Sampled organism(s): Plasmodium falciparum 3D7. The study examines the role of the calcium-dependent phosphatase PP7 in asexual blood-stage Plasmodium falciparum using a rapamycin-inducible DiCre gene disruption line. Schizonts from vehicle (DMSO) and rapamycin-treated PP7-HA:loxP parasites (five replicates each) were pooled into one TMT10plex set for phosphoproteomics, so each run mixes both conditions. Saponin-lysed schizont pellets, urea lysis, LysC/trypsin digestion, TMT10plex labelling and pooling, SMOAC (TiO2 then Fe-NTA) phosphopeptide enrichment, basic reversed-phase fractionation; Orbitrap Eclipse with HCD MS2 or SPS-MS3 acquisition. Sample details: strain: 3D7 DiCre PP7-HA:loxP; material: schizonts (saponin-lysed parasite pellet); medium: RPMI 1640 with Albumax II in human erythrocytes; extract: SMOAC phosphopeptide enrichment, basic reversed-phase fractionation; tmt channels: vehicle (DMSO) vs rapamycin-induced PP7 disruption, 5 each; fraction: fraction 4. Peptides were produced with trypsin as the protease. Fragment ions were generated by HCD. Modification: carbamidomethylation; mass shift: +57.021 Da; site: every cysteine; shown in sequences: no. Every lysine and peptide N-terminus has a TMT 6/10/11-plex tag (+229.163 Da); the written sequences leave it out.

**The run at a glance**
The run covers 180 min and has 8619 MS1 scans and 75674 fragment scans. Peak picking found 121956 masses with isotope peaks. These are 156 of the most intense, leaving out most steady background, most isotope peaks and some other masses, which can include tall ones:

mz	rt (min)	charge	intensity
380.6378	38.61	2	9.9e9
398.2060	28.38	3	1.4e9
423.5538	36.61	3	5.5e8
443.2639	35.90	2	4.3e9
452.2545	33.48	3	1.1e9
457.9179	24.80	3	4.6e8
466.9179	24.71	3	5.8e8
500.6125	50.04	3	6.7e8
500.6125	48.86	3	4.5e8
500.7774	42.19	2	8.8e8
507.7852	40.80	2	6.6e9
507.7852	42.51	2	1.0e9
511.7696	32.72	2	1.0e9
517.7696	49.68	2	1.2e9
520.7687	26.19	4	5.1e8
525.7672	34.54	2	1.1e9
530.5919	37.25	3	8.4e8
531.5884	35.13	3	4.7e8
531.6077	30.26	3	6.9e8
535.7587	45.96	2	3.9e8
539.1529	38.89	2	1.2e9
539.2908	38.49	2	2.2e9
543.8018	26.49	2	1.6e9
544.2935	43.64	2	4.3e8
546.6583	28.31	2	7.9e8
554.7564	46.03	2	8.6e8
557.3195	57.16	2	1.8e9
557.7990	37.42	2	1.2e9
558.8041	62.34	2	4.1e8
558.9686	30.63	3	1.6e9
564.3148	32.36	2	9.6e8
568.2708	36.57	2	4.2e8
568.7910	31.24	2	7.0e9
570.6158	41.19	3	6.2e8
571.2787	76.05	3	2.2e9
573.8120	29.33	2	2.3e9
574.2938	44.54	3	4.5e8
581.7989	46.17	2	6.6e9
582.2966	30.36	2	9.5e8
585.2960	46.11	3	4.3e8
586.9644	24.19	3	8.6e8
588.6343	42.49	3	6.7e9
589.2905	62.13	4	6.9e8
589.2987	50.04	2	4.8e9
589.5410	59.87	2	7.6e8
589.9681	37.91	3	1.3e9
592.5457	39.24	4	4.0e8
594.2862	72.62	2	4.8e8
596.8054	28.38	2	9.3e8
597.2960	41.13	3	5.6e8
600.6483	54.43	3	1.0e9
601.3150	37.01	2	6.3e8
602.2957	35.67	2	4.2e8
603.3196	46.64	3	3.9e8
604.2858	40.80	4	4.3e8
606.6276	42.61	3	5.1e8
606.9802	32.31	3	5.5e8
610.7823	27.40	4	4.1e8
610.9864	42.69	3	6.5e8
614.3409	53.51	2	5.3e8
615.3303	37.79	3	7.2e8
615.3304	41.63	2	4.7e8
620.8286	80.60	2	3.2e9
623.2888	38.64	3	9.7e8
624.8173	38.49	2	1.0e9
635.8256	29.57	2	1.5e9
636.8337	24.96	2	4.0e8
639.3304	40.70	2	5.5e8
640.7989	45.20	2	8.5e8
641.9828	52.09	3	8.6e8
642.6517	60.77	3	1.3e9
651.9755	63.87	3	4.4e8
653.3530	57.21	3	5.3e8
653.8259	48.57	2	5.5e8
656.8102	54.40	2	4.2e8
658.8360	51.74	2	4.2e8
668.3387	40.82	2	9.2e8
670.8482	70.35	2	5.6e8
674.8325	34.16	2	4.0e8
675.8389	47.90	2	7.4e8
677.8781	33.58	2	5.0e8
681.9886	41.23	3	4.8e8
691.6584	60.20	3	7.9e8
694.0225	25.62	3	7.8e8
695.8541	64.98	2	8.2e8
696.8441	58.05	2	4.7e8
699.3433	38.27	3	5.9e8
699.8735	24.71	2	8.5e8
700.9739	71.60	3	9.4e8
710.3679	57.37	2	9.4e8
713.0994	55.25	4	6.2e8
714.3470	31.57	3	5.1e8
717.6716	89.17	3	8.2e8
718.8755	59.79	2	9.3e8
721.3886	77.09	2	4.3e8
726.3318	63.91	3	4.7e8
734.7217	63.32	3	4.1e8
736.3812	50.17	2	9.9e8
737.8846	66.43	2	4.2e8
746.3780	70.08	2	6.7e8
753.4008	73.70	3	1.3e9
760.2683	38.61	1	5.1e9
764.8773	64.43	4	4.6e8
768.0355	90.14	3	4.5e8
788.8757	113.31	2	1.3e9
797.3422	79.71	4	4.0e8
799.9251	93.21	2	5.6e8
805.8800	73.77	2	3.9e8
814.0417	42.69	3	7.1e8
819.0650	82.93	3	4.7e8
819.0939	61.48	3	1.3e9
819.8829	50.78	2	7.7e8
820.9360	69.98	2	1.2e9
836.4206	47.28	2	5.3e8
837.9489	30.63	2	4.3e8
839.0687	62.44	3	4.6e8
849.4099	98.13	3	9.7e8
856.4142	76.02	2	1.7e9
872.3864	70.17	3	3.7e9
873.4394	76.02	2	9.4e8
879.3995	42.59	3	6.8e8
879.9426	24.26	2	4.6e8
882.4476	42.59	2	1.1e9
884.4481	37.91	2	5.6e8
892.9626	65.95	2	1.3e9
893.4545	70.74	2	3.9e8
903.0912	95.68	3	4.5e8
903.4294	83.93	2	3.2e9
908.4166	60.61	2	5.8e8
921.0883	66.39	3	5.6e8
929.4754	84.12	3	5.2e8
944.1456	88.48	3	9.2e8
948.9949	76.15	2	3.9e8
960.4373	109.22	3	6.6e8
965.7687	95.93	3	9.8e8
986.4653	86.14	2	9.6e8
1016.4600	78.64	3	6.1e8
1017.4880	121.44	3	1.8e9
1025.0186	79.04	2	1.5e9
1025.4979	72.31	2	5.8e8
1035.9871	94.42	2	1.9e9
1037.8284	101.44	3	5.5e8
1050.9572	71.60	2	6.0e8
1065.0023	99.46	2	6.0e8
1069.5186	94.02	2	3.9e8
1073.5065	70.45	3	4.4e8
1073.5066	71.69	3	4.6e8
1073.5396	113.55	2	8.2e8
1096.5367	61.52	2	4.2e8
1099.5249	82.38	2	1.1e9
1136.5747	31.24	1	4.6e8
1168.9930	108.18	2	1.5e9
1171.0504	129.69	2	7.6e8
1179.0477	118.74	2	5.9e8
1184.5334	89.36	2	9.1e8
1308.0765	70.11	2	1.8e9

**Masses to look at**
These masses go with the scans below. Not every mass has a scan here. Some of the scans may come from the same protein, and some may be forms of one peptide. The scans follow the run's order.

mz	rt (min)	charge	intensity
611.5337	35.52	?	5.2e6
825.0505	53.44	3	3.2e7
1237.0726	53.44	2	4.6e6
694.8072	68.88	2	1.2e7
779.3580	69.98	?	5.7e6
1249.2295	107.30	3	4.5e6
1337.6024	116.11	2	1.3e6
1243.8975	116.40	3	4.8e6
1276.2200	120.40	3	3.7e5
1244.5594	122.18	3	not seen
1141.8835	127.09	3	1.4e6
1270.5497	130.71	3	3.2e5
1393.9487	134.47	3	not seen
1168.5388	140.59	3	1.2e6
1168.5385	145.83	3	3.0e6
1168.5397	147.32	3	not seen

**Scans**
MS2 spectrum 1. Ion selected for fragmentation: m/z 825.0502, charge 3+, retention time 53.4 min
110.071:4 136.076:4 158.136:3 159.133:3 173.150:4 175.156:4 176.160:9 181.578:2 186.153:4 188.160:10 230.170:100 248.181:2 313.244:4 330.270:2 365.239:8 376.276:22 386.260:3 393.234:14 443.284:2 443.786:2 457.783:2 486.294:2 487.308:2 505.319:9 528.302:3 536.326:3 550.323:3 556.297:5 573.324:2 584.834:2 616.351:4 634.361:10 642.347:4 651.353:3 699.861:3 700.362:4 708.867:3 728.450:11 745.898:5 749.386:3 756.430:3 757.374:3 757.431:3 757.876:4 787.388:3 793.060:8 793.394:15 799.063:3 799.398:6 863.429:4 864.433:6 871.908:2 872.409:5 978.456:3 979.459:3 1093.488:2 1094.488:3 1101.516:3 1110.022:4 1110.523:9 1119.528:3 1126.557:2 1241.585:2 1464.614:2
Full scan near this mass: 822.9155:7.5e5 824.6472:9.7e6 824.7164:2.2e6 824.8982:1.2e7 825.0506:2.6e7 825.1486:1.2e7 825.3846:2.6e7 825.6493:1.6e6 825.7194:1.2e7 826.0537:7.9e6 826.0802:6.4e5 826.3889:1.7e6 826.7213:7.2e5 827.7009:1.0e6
Proposed peptide: YYKGQS(+79.97)DDDNDEEK
How sure: good, 95%
Close rivals: none
Ions assigned: 230.17 tag ion; 376.28 y1; 393.23 b1; 634.36 y3; 505.32 y2; 365.24 a1; 556.30 b2; 863.43 y5; 136.08 Y immonium; 616.35 y3-H2O; 979.46 y6 13C; 1094.49 y7 13C; 978.46 y6; 528.30 a2; 749.39 y4; 1093.49 y7; 487.31 y2-H2O

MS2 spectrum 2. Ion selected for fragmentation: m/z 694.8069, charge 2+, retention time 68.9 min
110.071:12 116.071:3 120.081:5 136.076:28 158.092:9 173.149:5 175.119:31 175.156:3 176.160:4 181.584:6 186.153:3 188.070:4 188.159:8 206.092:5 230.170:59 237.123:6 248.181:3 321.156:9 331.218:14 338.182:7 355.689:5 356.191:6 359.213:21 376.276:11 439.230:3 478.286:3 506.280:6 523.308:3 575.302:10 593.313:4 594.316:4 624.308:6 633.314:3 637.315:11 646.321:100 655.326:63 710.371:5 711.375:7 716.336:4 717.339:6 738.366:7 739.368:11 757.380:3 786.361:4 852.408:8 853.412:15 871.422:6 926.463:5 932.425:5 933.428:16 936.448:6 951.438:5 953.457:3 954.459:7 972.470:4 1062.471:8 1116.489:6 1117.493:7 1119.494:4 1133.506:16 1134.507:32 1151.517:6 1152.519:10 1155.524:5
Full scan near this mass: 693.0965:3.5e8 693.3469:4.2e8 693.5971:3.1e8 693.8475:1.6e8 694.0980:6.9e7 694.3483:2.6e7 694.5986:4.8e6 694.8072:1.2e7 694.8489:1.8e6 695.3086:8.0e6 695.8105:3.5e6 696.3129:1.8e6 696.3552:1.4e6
Proposed peptide: EFS(+79.97)YNTYR
How sure: firm, 99%
Close rivals: none
Ions assigned: 230.17 tag ion; 175.12 y1; 136.08 Y immonium; 359.21 b1; 331.22 a1; 575.30 b3-H3PO4; 158.09 y1-NH3; 321.16 y2-NH3; 852.41 b5-H3PO4; 738.37 b4-H3PO4; 338.18 y2; 506.28 b2; 932.43 y7-H3PO4; 120.08 F immonium; 716.34 y5; 439.23 y3; 478.29 a2; 953.46 b6-H3PO4

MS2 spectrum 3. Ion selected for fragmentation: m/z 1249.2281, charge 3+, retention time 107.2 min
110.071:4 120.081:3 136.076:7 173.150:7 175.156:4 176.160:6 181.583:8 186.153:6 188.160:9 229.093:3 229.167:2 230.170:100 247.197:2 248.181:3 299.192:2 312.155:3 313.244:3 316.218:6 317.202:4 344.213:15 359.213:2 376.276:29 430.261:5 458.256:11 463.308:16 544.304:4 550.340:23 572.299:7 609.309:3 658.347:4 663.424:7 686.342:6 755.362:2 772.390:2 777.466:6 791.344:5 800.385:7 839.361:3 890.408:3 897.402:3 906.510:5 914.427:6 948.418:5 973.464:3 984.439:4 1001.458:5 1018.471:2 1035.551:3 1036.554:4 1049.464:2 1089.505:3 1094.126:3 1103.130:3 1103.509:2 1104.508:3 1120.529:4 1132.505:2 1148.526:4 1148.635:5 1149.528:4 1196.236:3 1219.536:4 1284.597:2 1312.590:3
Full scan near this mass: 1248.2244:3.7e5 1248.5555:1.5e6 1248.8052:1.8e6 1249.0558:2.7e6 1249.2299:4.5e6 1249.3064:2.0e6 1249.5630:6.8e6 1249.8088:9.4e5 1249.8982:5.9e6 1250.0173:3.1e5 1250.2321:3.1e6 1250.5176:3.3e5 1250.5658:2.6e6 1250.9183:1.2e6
Proposed peptide: NNNNNNSFY(+79.97)NM(+15.99)RDDTELTDIEENISSK
How sure: tentative, 40%
Close rivals: NNNNNNSFYNM(+15.99)RDDTELT(+79.97)DIEENISSK (speculative, 35%); NNNNNNSFYNM(+15.99)RDDT(+79.97)ELTDIEENISSK (speculative, 25%)
Too few site-determining ions to place the modification firmly.
Ions assigned, assuming the first: 230.17 tag ion; 376.28 y1; 550.34 y3; 463.31 y2; 344.21 b1; 458.26 b2; 136.08 Y immonium; 663.42 y4; 572.30 b3; 800.39 b5; 316.22 a1; 686.34 b4; 914.43 b6; 777.47 y5; 1001.46 b7; 430.26 a2; 1148.64 y8; 906.51 y6; 544.30 a3; 1149.53 b8 13C; 658.35 a4; 1120.53 a8; 1036.55 y7 13C; 1148.53 b8; 984.44 b7-NH3; 120.08 F immonium; 1035.55 y7; 897.40 b6-NH3; 973.46 a7; 229.09 int. NN; 772.39 a5

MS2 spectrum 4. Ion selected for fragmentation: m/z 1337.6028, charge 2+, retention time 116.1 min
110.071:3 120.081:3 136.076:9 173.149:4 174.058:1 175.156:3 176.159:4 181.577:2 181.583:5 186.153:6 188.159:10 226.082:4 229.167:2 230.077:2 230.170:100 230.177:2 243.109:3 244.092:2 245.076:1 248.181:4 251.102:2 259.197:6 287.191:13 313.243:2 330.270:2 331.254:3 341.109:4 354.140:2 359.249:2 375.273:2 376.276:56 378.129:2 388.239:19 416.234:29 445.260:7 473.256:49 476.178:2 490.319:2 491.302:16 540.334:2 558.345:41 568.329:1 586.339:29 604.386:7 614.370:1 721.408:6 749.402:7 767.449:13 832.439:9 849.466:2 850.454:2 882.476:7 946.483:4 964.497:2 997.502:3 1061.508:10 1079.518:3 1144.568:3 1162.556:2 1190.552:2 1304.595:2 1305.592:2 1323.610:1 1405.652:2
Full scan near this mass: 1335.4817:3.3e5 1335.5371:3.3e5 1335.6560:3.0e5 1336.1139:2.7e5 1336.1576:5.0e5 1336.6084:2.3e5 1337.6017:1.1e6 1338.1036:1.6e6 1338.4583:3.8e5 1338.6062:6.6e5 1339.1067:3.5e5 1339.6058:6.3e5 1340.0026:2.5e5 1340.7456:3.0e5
Proposed peptide: GEGIYT(+79.97)NDENQFDDYIDK
How sure: firm, 99%
Close rivals: none
Ions assigned: 230.17 tag ion; 376.28 y1; 473.26 b3; 558.35 a4; 586.34 b4; 416.23 b2; 388.24 a2; 491.30 y2; 287.19 b1; 767.45 y4; 1061.51 b8-H3PO4; 136.08 Y immonium; 832.44 b6-H3PO4; 604.39 y3; 749.40 b5; 445.26 a3; 882.48 y5; 721.41 a5; 259.20 a1; 946.48 b7-H3PO4; 226.08 int. EN-H2O; 120.08 F immonium; 997.50 y6; 243.11 int. NQ; 1144.57 y7; 244.09 int. EN; 1305.59 b10-H3PO4 13C; 378.13 int. FDD; 1190.55 b9-H3PO4; 1304.60 b10-H3PO4; 359.25 y1-NH3; 230.08 int. ND; 245.08 int. DE; 568.33 b4-H2O

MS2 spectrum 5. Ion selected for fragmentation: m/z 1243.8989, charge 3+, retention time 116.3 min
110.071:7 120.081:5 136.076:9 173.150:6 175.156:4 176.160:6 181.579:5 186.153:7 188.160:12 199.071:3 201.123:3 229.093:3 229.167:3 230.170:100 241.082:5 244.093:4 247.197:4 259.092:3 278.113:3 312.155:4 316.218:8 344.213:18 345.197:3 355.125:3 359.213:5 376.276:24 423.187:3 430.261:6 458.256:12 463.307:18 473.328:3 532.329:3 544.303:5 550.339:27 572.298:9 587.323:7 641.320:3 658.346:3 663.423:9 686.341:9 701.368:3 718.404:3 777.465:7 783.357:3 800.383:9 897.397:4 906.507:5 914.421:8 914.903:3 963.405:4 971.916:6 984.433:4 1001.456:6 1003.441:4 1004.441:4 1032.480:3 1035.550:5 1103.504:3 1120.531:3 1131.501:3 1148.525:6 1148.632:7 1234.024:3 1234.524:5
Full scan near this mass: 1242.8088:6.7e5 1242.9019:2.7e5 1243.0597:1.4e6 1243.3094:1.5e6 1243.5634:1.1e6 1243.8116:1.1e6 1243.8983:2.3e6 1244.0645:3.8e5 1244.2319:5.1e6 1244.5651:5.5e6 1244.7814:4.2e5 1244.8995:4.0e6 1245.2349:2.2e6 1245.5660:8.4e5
Proposed peptide: NNNNNNSFYNMRDDTELT(+79.97)DIEENISSK
How sure: tentative, 55%
Close rivals: NNNNNNSFYNMRDDT(+79.97)ELTDIEENISSK (speculative, 35%); NNNNNNSFY(+79.97)NMRDDTELTDIEENISSK (speculative, 5%)
Too few site-determining ions to place the modification firmly.
Ions assigned, assuming the first: 230.17 tag ion; 550.34 y3; 376.28 y1; 463.31 y2; 344.21 b1; 458.26 b2; 800.38 b5; 686.34 b4; 572.30 b3; 663.42 y4; 136.08 Y immonium; 914.42 b6; 316.22 a1; 777.47 y5; 1148.63 y8; 430.26 a2; 971.92 b14++; 1001.46 b7; 1148.53 b8; 544.30 a3; 120.08 F immonium; 906.51 y6; 1035.55 y7; 241.08 int. EE-H2O; 897.40 b6-NH3; 984.43 b7-NH3; 963.41 b14-NH3++; 244.09 int. EN; 1131.50 b8-NH3; 1120.53 a8; 658.35 a4; 783.36 b5-NH3; 259.09 int. EE; 229.09 int. NN; 201.12 int. IS; 532.33 y3-H2O; 278.11 int. YN

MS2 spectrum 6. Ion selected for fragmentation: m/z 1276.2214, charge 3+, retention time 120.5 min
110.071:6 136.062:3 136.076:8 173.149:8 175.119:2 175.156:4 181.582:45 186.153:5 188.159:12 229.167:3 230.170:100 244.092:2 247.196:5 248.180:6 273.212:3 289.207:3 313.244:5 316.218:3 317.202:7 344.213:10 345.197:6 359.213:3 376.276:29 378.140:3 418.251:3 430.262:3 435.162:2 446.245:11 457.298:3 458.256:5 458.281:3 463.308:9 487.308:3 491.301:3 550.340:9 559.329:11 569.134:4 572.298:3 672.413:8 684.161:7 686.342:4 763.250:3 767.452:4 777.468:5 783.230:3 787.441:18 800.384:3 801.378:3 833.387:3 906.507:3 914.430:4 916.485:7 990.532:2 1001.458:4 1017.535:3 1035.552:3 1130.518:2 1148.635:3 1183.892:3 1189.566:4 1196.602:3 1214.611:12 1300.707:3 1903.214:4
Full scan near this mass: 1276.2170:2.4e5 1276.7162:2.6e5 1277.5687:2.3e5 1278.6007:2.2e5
Proposed peptide: NNNNNNSFY(+79.97)NM(+15.99)RDDTELT(+79.97)DIEENISSK selected as M+1
How sure: speculative, 35%
Close rivals: NNNNNNSFYNM(+15.99)RDDT(+79.97)ELT(+79.97)DIEENISSK selected as M+1 (speculative, 30%); NNNNNNSFY(+79.97)NM(+15.99)RDDT(+79.97)ELTDIEENISSK selected as M+1 (speculative, 20%)
Too few site-determining ions to place the modification firmly.
Ions assigned, assuming the first: 230.17 tag ion; 376.28 y1; 344.21 b1; 550.34 y3; 463.31 y2; 136.08 Y immonium; 777.47 y5; 458.26 b2; 686.34 b4; 914.43 b6; 1001.46 b7; 316.22 a1; 800.38 b5; 1017.54 y7-H2O; 1035.55 y7; 572.30 b3; 1148.64 y8; 430.26 a2; 906.51 y6; 1130.52 b8-H2O

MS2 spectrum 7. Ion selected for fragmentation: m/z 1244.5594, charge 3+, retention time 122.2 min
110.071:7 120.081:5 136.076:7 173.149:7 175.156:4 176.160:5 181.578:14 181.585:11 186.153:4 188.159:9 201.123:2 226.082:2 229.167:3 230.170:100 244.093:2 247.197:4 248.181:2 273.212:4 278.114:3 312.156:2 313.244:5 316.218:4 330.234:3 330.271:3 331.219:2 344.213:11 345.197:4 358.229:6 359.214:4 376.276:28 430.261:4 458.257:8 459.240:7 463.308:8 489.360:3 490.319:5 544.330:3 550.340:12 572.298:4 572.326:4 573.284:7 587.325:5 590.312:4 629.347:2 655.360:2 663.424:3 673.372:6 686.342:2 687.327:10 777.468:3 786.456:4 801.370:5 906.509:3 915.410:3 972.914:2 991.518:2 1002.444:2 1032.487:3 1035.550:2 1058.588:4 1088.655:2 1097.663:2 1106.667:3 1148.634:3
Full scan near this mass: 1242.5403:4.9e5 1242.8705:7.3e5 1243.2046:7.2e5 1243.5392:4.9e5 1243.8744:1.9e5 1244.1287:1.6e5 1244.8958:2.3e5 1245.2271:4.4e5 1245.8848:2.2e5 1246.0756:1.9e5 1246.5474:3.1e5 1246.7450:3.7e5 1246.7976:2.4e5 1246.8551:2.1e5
Proposed peptide: NN(+0.98)NNNNS(+79.97)FYNMRDDTELTDIEENISSK selected as M+1
How sure: speculative, 25%
Close rivals: NNN(+0.98)NNNS(+79.97)FYNMRDDTELTDIEENISSK selected as M+1 (speculative, 20%); N(+0.98)NNNNNS(+79.97)FYNMRDDTELTDIEENISSK selected as M+1 (speculative, 15%); NNNN(+0.98)NNS(+79.97)FYNMRDDTELTDIEENISSK selected as M+1 (speculative, 15%)
Ions assigned, assuming the first: 230.17 tag ion; 376.28 y1; 550.34 y3; 344.21 b1; 687.33 b4; 463.31 y2; 136.08 Y immonium; 573.28 b3; 459.24 b2; 120.08 F immonium; 801.37 b5; 316.22 a1; 777.47 y5; 663.42 y4; 1148.63 y8; 915.41 b6; 906.51 y6; 1035.55 y7

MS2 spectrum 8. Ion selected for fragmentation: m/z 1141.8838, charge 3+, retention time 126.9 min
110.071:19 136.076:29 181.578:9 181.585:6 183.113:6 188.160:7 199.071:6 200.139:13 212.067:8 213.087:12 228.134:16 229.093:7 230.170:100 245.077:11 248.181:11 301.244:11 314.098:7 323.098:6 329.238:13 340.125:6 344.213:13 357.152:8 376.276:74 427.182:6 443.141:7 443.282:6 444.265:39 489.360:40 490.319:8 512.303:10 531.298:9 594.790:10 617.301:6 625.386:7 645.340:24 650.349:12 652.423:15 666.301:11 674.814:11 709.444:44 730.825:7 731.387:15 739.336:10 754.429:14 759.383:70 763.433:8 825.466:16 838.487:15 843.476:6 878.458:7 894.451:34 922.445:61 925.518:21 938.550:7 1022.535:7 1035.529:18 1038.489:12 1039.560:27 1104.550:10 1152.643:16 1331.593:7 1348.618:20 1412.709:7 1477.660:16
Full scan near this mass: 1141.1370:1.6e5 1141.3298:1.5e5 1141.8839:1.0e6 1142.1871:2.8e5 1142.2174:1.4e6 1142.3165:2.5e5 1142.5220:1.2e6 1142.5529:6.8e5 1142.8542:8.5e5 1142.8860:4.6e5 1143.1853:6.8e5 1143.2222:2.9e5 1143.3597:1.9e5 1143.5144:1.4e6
Proposed peptide: VDSNNYIS(+79.97)EDEININNQLNSEGYLK
How sure: firm, 99%
Close rivals: none
Ions assigned: 230.17 tag ion; 376.28 y1; 759.38 b5; 922.45 b6; 709.44 y4; 489.36 y2; 444.27 b2; 894.45 a6; 136.08 Y immonium; 1039.56 y7; 645.34 b4; 925.52 y6; 1348.62 b10-H3PO4; 1035.53 b7; 228.13 int. IN; 1477.66 b11-H3PO4; 1152.64 y8; 652.42 y3; 731.39 a5; 838.49 y5; 200.14 int. IN-CO; 329.24 b1; 301.24 a1; 245.08 int. ED; 1104.55 b8-H3PO4; 531.30 b3; 357.15 int. NNQ; 1022.54 y7-NH3; 229.09 int. NN

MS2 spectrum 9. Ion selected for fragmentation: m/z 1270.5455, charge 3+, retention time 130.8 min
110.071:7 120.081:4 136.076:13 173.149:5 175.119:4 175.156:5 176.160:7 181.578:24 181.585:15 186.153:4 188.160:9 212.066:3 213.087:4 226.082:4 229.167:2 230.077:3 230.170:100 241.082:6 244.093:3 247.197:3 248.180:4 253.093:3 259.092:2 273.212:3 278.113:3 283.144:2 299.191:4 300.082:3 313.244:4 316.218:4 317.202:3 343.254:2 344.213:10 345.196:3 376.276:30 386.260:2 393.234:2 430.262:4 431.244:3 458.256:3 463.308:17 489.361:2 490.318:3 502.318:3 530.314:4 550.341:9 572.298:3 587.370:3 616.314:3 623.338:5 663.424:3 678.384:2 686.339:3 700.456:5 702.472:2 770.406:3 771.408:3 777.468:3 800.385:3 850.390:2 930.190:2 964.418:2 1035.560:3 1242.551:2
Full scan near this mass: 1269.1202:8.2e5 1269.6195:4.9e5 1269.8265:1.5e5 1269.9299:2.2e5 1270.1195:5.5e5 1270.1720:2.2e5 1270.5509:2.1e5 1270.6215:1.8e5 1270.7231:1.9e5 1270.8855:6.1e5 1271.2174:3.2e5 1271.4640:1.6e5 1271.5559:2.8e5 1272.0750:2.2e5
Proposed peptide: NNNNNNS(+79.97)FYNMRDDTELT(+79.97)DIEENISSK
How sure: speculative, 30%
Close rivals: NNNNNNS(+79.97)FYNMRDDT(+79.97)ELTDIEENISSK (speculative, 20%); NNNNNNS(+79.97)FY(+79.97)NMRDDTELTDIEENISSK (speculative, 15%); NNNNNNSFY(+79.97)NMRDDTELT(+79.97)DIEENISSK (speculative, 10%)
Too few site-determining ions to place the modification firmly.
Ions assigned, assuming the first: 230.17 tag ion; 376.28 y1; 463.31 y2; 136.08 Y immonium; 344.21 b1; 550.34 y3; 430.26 a2; 120.08 F immonium; 316.22 a1; 800.39 b5; 458.26 b2; 663.42 y4; 572.30 b3; 686.34 b4; 777.47 y5; 1035.56 y7

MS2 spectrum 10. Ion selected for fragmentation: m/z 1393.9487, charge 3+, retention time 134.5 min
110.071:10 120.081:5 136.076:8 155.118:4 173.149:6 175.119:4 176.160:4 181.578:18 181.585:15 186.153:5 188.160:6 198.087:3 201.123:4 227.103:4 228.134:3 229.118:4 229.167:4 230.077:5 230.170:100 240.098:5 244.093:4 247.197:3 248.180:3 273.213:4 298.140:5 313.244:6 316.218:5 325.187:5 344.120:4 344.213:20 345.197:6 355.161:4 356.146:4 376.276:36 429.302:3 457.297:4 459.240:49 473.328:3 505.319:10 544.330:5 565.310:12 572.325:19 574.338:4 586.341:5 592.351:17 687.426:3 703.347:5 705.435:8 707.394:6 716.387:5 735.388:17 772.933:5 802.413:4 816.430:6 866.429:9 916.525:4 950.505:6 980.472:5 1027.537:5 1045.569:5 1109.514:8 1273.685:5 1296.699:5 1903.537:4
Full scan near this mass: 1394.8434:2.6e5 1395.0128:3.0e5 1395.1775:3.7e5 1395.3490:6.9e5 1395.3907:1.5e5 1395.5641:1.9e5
Proposed peptide: NDIYMNELNDNYNNDFDDNT(+79.97)VDIEM(+15.99)QISEK
How sure: fair, 70%
Close rivals: NDIYMNELNDNY(+79.97)NNDFDDNTVDIEM(+15.99)QISEK (speculative, 15%)
Too few site-determining ions to place the modification firmly.
Ions assigned, assuming the first: 230.17 tag ion; 459.24 b2; 376.28 y1; 344.21 b1; 572.33 b3; 592.35 y3; 735.39 b4; 505.32 y2; 866.43 b5; 705.44 y4; 136.08 Y immonium; 1109.51 b7; 707.39 a4; 980.47 b6; 1273.69 y9-CH4SO; 120.08 F immonium; 316.22 a1; 544.33 a3; 1045.57 y7-CH4SO; 574.34 y3-H2O; 916.53 y6-CH4SO; 344.12 int. NDN; 687.43 y4-H2O

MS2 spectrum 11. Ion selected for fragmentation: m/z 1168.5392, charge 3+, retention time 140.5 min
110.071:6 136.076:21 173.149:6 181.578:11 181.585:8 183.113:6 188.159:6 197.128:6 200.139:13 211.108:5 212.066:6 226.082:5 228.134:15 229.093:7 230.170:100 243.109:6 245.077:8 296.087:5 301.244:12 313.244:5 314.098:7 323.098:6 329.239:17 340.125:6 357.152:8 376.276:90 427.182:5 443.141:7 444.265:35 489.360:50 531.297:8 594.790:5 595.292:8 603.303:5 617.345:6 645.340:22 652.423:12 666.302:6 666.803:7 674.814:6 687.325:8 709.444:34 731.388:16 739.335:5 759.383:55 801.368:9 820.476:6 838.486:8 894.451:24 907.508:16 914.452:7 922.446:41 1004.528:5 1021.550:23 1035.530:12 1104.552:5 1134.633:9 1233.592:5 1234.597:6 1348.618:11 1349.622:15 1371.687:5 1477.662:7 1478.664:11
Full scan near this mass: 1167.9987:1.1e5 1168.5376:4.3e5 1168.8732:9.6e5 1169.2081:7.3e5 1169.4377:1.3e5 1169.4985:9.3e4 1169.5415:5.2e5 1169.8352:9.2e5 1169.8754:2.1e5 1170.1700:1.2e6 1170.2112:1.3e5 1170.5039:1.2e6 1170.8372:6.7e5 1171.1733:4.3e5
Compared with scan 8, the neutral mass is about 79.97 Da heavier. The peaks in common include scan 8's b5, b6, b7, y1, y2, y3, y4 and y5.
Proposed peptide: VDSNNYIS(+79.97)EDEININNQLNS(+79.97)EGYLK
How sure: firm, 99%
Close rivals: none
Ions assigned: 230.17 tag ion; 376.28 y1; 759.38 b5; 489.36 y2; 922.45 b6; 444.27 b2; 709.44 y4; 894.45 a6; 1021.55 y7-H3PO4; 645.34 b4; 136.08 Y immonium; 329.24 b1; 907.51 y6-H3PO4; 731.39 a5; 228.13 int. IN; 1349.62 b10-H3PO4 13C; 200.14 int. IN-CO; 652.42 y3; 1035.53 b7; 301.24 a1; 1348.62 b10-H3PO4; 1478.66 b11-H3PO4 13C; 1134.63 y8-H3PO4; 531.30 b3; 838.49 y5; 245.08 int. ED; 357.15 int. NNQ; 1477.66 b11-H3PO4; 229.09 int. NN; 1234.60 b9-H3PO4 13C; 820.48 y5-H2O; 243.11 int. NQ; 617.35 a4; 1104.55 b8-H3PO4; 1233.59 b9-H3PO4

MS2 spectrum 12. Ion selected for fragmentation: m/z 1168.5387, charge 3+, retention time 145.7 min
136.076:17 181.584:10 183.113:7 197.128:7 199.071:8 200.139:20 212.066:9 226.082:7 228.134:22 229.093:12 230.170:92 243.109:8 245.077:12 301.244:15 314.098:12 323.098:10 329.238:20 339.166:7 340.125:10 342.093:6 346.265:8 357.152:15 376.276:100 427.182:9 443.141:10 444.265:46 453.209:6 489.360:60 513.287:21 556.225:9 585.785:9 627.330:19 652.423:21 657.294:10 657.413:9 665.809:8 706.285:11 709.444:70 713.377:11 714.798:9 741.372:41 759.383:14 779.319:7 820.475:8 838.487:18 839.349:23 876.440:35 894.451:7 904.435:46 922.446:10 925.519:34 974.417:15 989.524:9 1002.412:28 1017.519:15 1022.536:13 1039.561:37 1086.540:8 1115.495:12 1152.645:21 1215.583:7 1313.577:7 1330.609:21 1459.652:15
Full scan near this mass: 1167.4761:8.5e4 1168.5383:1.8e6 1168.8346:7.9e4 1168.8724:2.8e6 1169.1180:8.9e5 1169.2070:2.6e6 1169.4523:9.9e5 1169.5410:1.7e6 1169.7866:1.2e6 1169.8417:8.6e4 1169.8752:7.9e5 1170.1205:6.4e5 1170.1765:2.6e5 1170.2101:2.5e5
Same precursor as scan 11, but 5 min later. A modification may sit on another residue here, which would move the fragments between the two sites. Shared peaks include that scan's b1, b2, y1, y2, y3, y4 and y5.
Proposed peptide: VDS(+79.97)NNYIS(+79.97)EDEININNQLNSEGYLK
How sure: firm, 99%
Close rivals: none
Ions assigned: 376.28 y1; 230.17 tag ion; 709.44 y4; 489.36 y2; 444.27 b2; 904.44 b6-H3PO4; 741.37 b5-H3PO4; 1039.56 y7; 925.52 y6; 1002.41 b6; 839.35 b5; 228.13 int. IN; 652.42 y3; 1152.65 y8; 513.29 b3-H3PO4; 329.24 b1; 200.14 int. IN-CO; 627.33 b4-H3PO4; 838.49 y5; 136.08 Y immonium; 974.42 a6; 301.24 a1; 1017.52 b7-H3PO4; 357.15 int. NNQ; 1022.54 y7-NH3; 1115.50 b7; 245.08 int. ED; 229.09 int. NN; 989.52 y15++; 820.48 y5-H2O; 243.11 int. NQ

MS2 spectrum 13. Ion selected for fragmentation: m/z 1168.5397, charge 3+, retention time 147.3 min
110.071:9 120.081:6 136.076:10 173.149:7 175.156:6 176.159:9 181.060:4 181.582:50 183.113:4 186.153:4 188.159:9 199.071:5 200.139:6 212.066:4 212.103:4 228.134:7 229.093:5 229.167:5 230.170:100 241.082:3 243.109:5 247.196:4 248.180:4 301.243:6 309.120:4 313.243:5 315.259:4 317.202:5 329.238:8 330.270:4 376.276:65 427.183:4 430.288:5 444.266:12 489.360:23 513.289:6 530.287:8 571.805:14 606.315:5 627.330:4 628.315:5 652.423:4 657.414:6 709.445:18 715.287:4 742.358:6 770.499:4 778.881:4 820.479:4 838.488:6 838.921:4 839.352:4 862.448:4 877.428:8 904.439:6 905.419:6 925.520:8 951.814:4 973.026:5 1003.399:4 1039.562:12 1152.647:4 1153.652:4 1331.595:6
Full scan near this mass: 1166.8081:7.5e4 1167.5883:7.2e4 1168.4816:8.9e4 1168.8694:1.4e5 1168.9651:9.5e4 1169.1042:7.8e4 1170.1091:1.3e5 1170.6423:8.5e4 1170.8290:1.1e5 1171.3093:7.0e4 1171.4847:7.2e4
Same precursor as scan 11, but 7 min later. A modification may sit on another residue here, which would move the fragments between the two sites. Recurring here: that scan's b1, b2, y1, y2, y3, y4 and y5.
Proposed peptide: VDS(+79.97)NNYIS(+79.97)EDEININNQLNSEGYLK
How sure: good, 85%
Close rivals: VDS(+79.97)NNY(+79.97)ISEDEININNQLNSEGYLK (speculative, 10%)
Too few site-determining ions to place the modification firmly.
Ions assigned, assuming the first: 230.17 tag ion; 376.28 y1; 489.36 y2; 709.45 y4; 444.27 b2; 1039.56 y7; 136.08 Y immonium; 925.52 y6; 329.24 b1; 513.29 b3-H3PO4; 301.24 a1; 838.49 y5; 904.44 b6-H3PO4; 839.35 b5; 1153.65 y8 13C; 1152.65 y8; 820.48 y5-H2O; 627.33 b4-H3PO4; 652.42 y3

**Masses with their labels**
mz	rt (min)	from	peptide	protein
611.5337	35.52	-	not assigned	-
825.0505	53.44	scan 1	YYKGQS(+79.97)DDDNDEEK	ABC transporter I family member 1, putative (O97278)
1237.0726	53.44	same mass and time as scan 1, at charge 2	YYKGQS(+79.97)DDDNDEEK	ABC transporter I family member 1, putative (O97278)
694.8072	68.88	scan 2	EFS(+79.97)YNTYR	ABC transporter I family member 1, putative (O97278)
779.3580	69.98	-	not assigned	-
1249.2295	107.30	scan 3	NNNNNNSFY(+79.97)NM(+15.99)RDDTELTDIEENISSK (site uncertain)	ABC transporter I family member 1, putative (O97278)
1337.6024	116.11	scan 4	GEGIYT(+79.97)NDENQFDDYIDK	ABC transporter I family member 1, putative (O97278)
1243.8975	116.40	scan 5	NNNNNNSFYNMRDDTELT(+79.97)DIEENISSK (site uncertain)	ABC transporter I family member 1, putative (O97278)
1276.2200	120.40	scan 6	NNNNNNSFY(+79.97)NM(+15.99)RDDTELT(+79.97)DIEENISSK selected as M+1 (site uncertain)	ABC transporter I family member 1, putative (O97278)
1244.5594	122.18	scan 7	NN(+0.98)NNNNS(+79.97)FYNMRDDTELTDIEENISSK selected as M+1 (only a guess)	ABC transporter I family member 1, putative (O97278), if the peptide is right
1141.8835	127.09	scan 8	VDSNNYIS(+79.97)EDEININNQLNSEGYLK	ABC transporter I family member 1, putative (O97278)
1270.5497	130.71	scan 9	NNNNNNS(+79.97)FYNMRDDTELT(+79.97)DIEENISSK (only a guess)	ABC transporter I family member 1, putative (O97278), if the peptide is right
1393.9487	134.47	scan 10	NDIYMNELNDNYNNDFDDNT(+79.97)VDIEM(+15.99)QISEK (site uncertain)	ABC transporter I family member 1, putative (O97278)
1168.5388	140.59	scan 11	VDSNNYIS(+79.97)EDEININNQLNS(+79.97)EGYLK	ABC transporter I family member 1, putative (O97278)
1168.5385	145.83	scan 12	VDS(+79.97)NNYIS(+79.97)EDEININNQLNSEGYLK	ABC transporter I family member 1, putative (O97278)
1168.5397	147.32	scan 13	VDS(+79.97)NNYIS(+79.97)EDEININNQLNSEGYLK (site uncertain)	ABC transporter I family member 1, putative (O97278)

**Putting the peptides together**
- Scans 1, 2, 3, 4, 5, 6, 8, 10, 11, 12 and 13: 6 peptides of ABC transporter I family member 1, putative (PF3D7_0319700, O97278). These scans cover residues 1507-1533, 1543-1550, 2365-2419, 2436-2449 and 2709-2726 of its 3133 residues. Scans 7 and 9 may belong here too.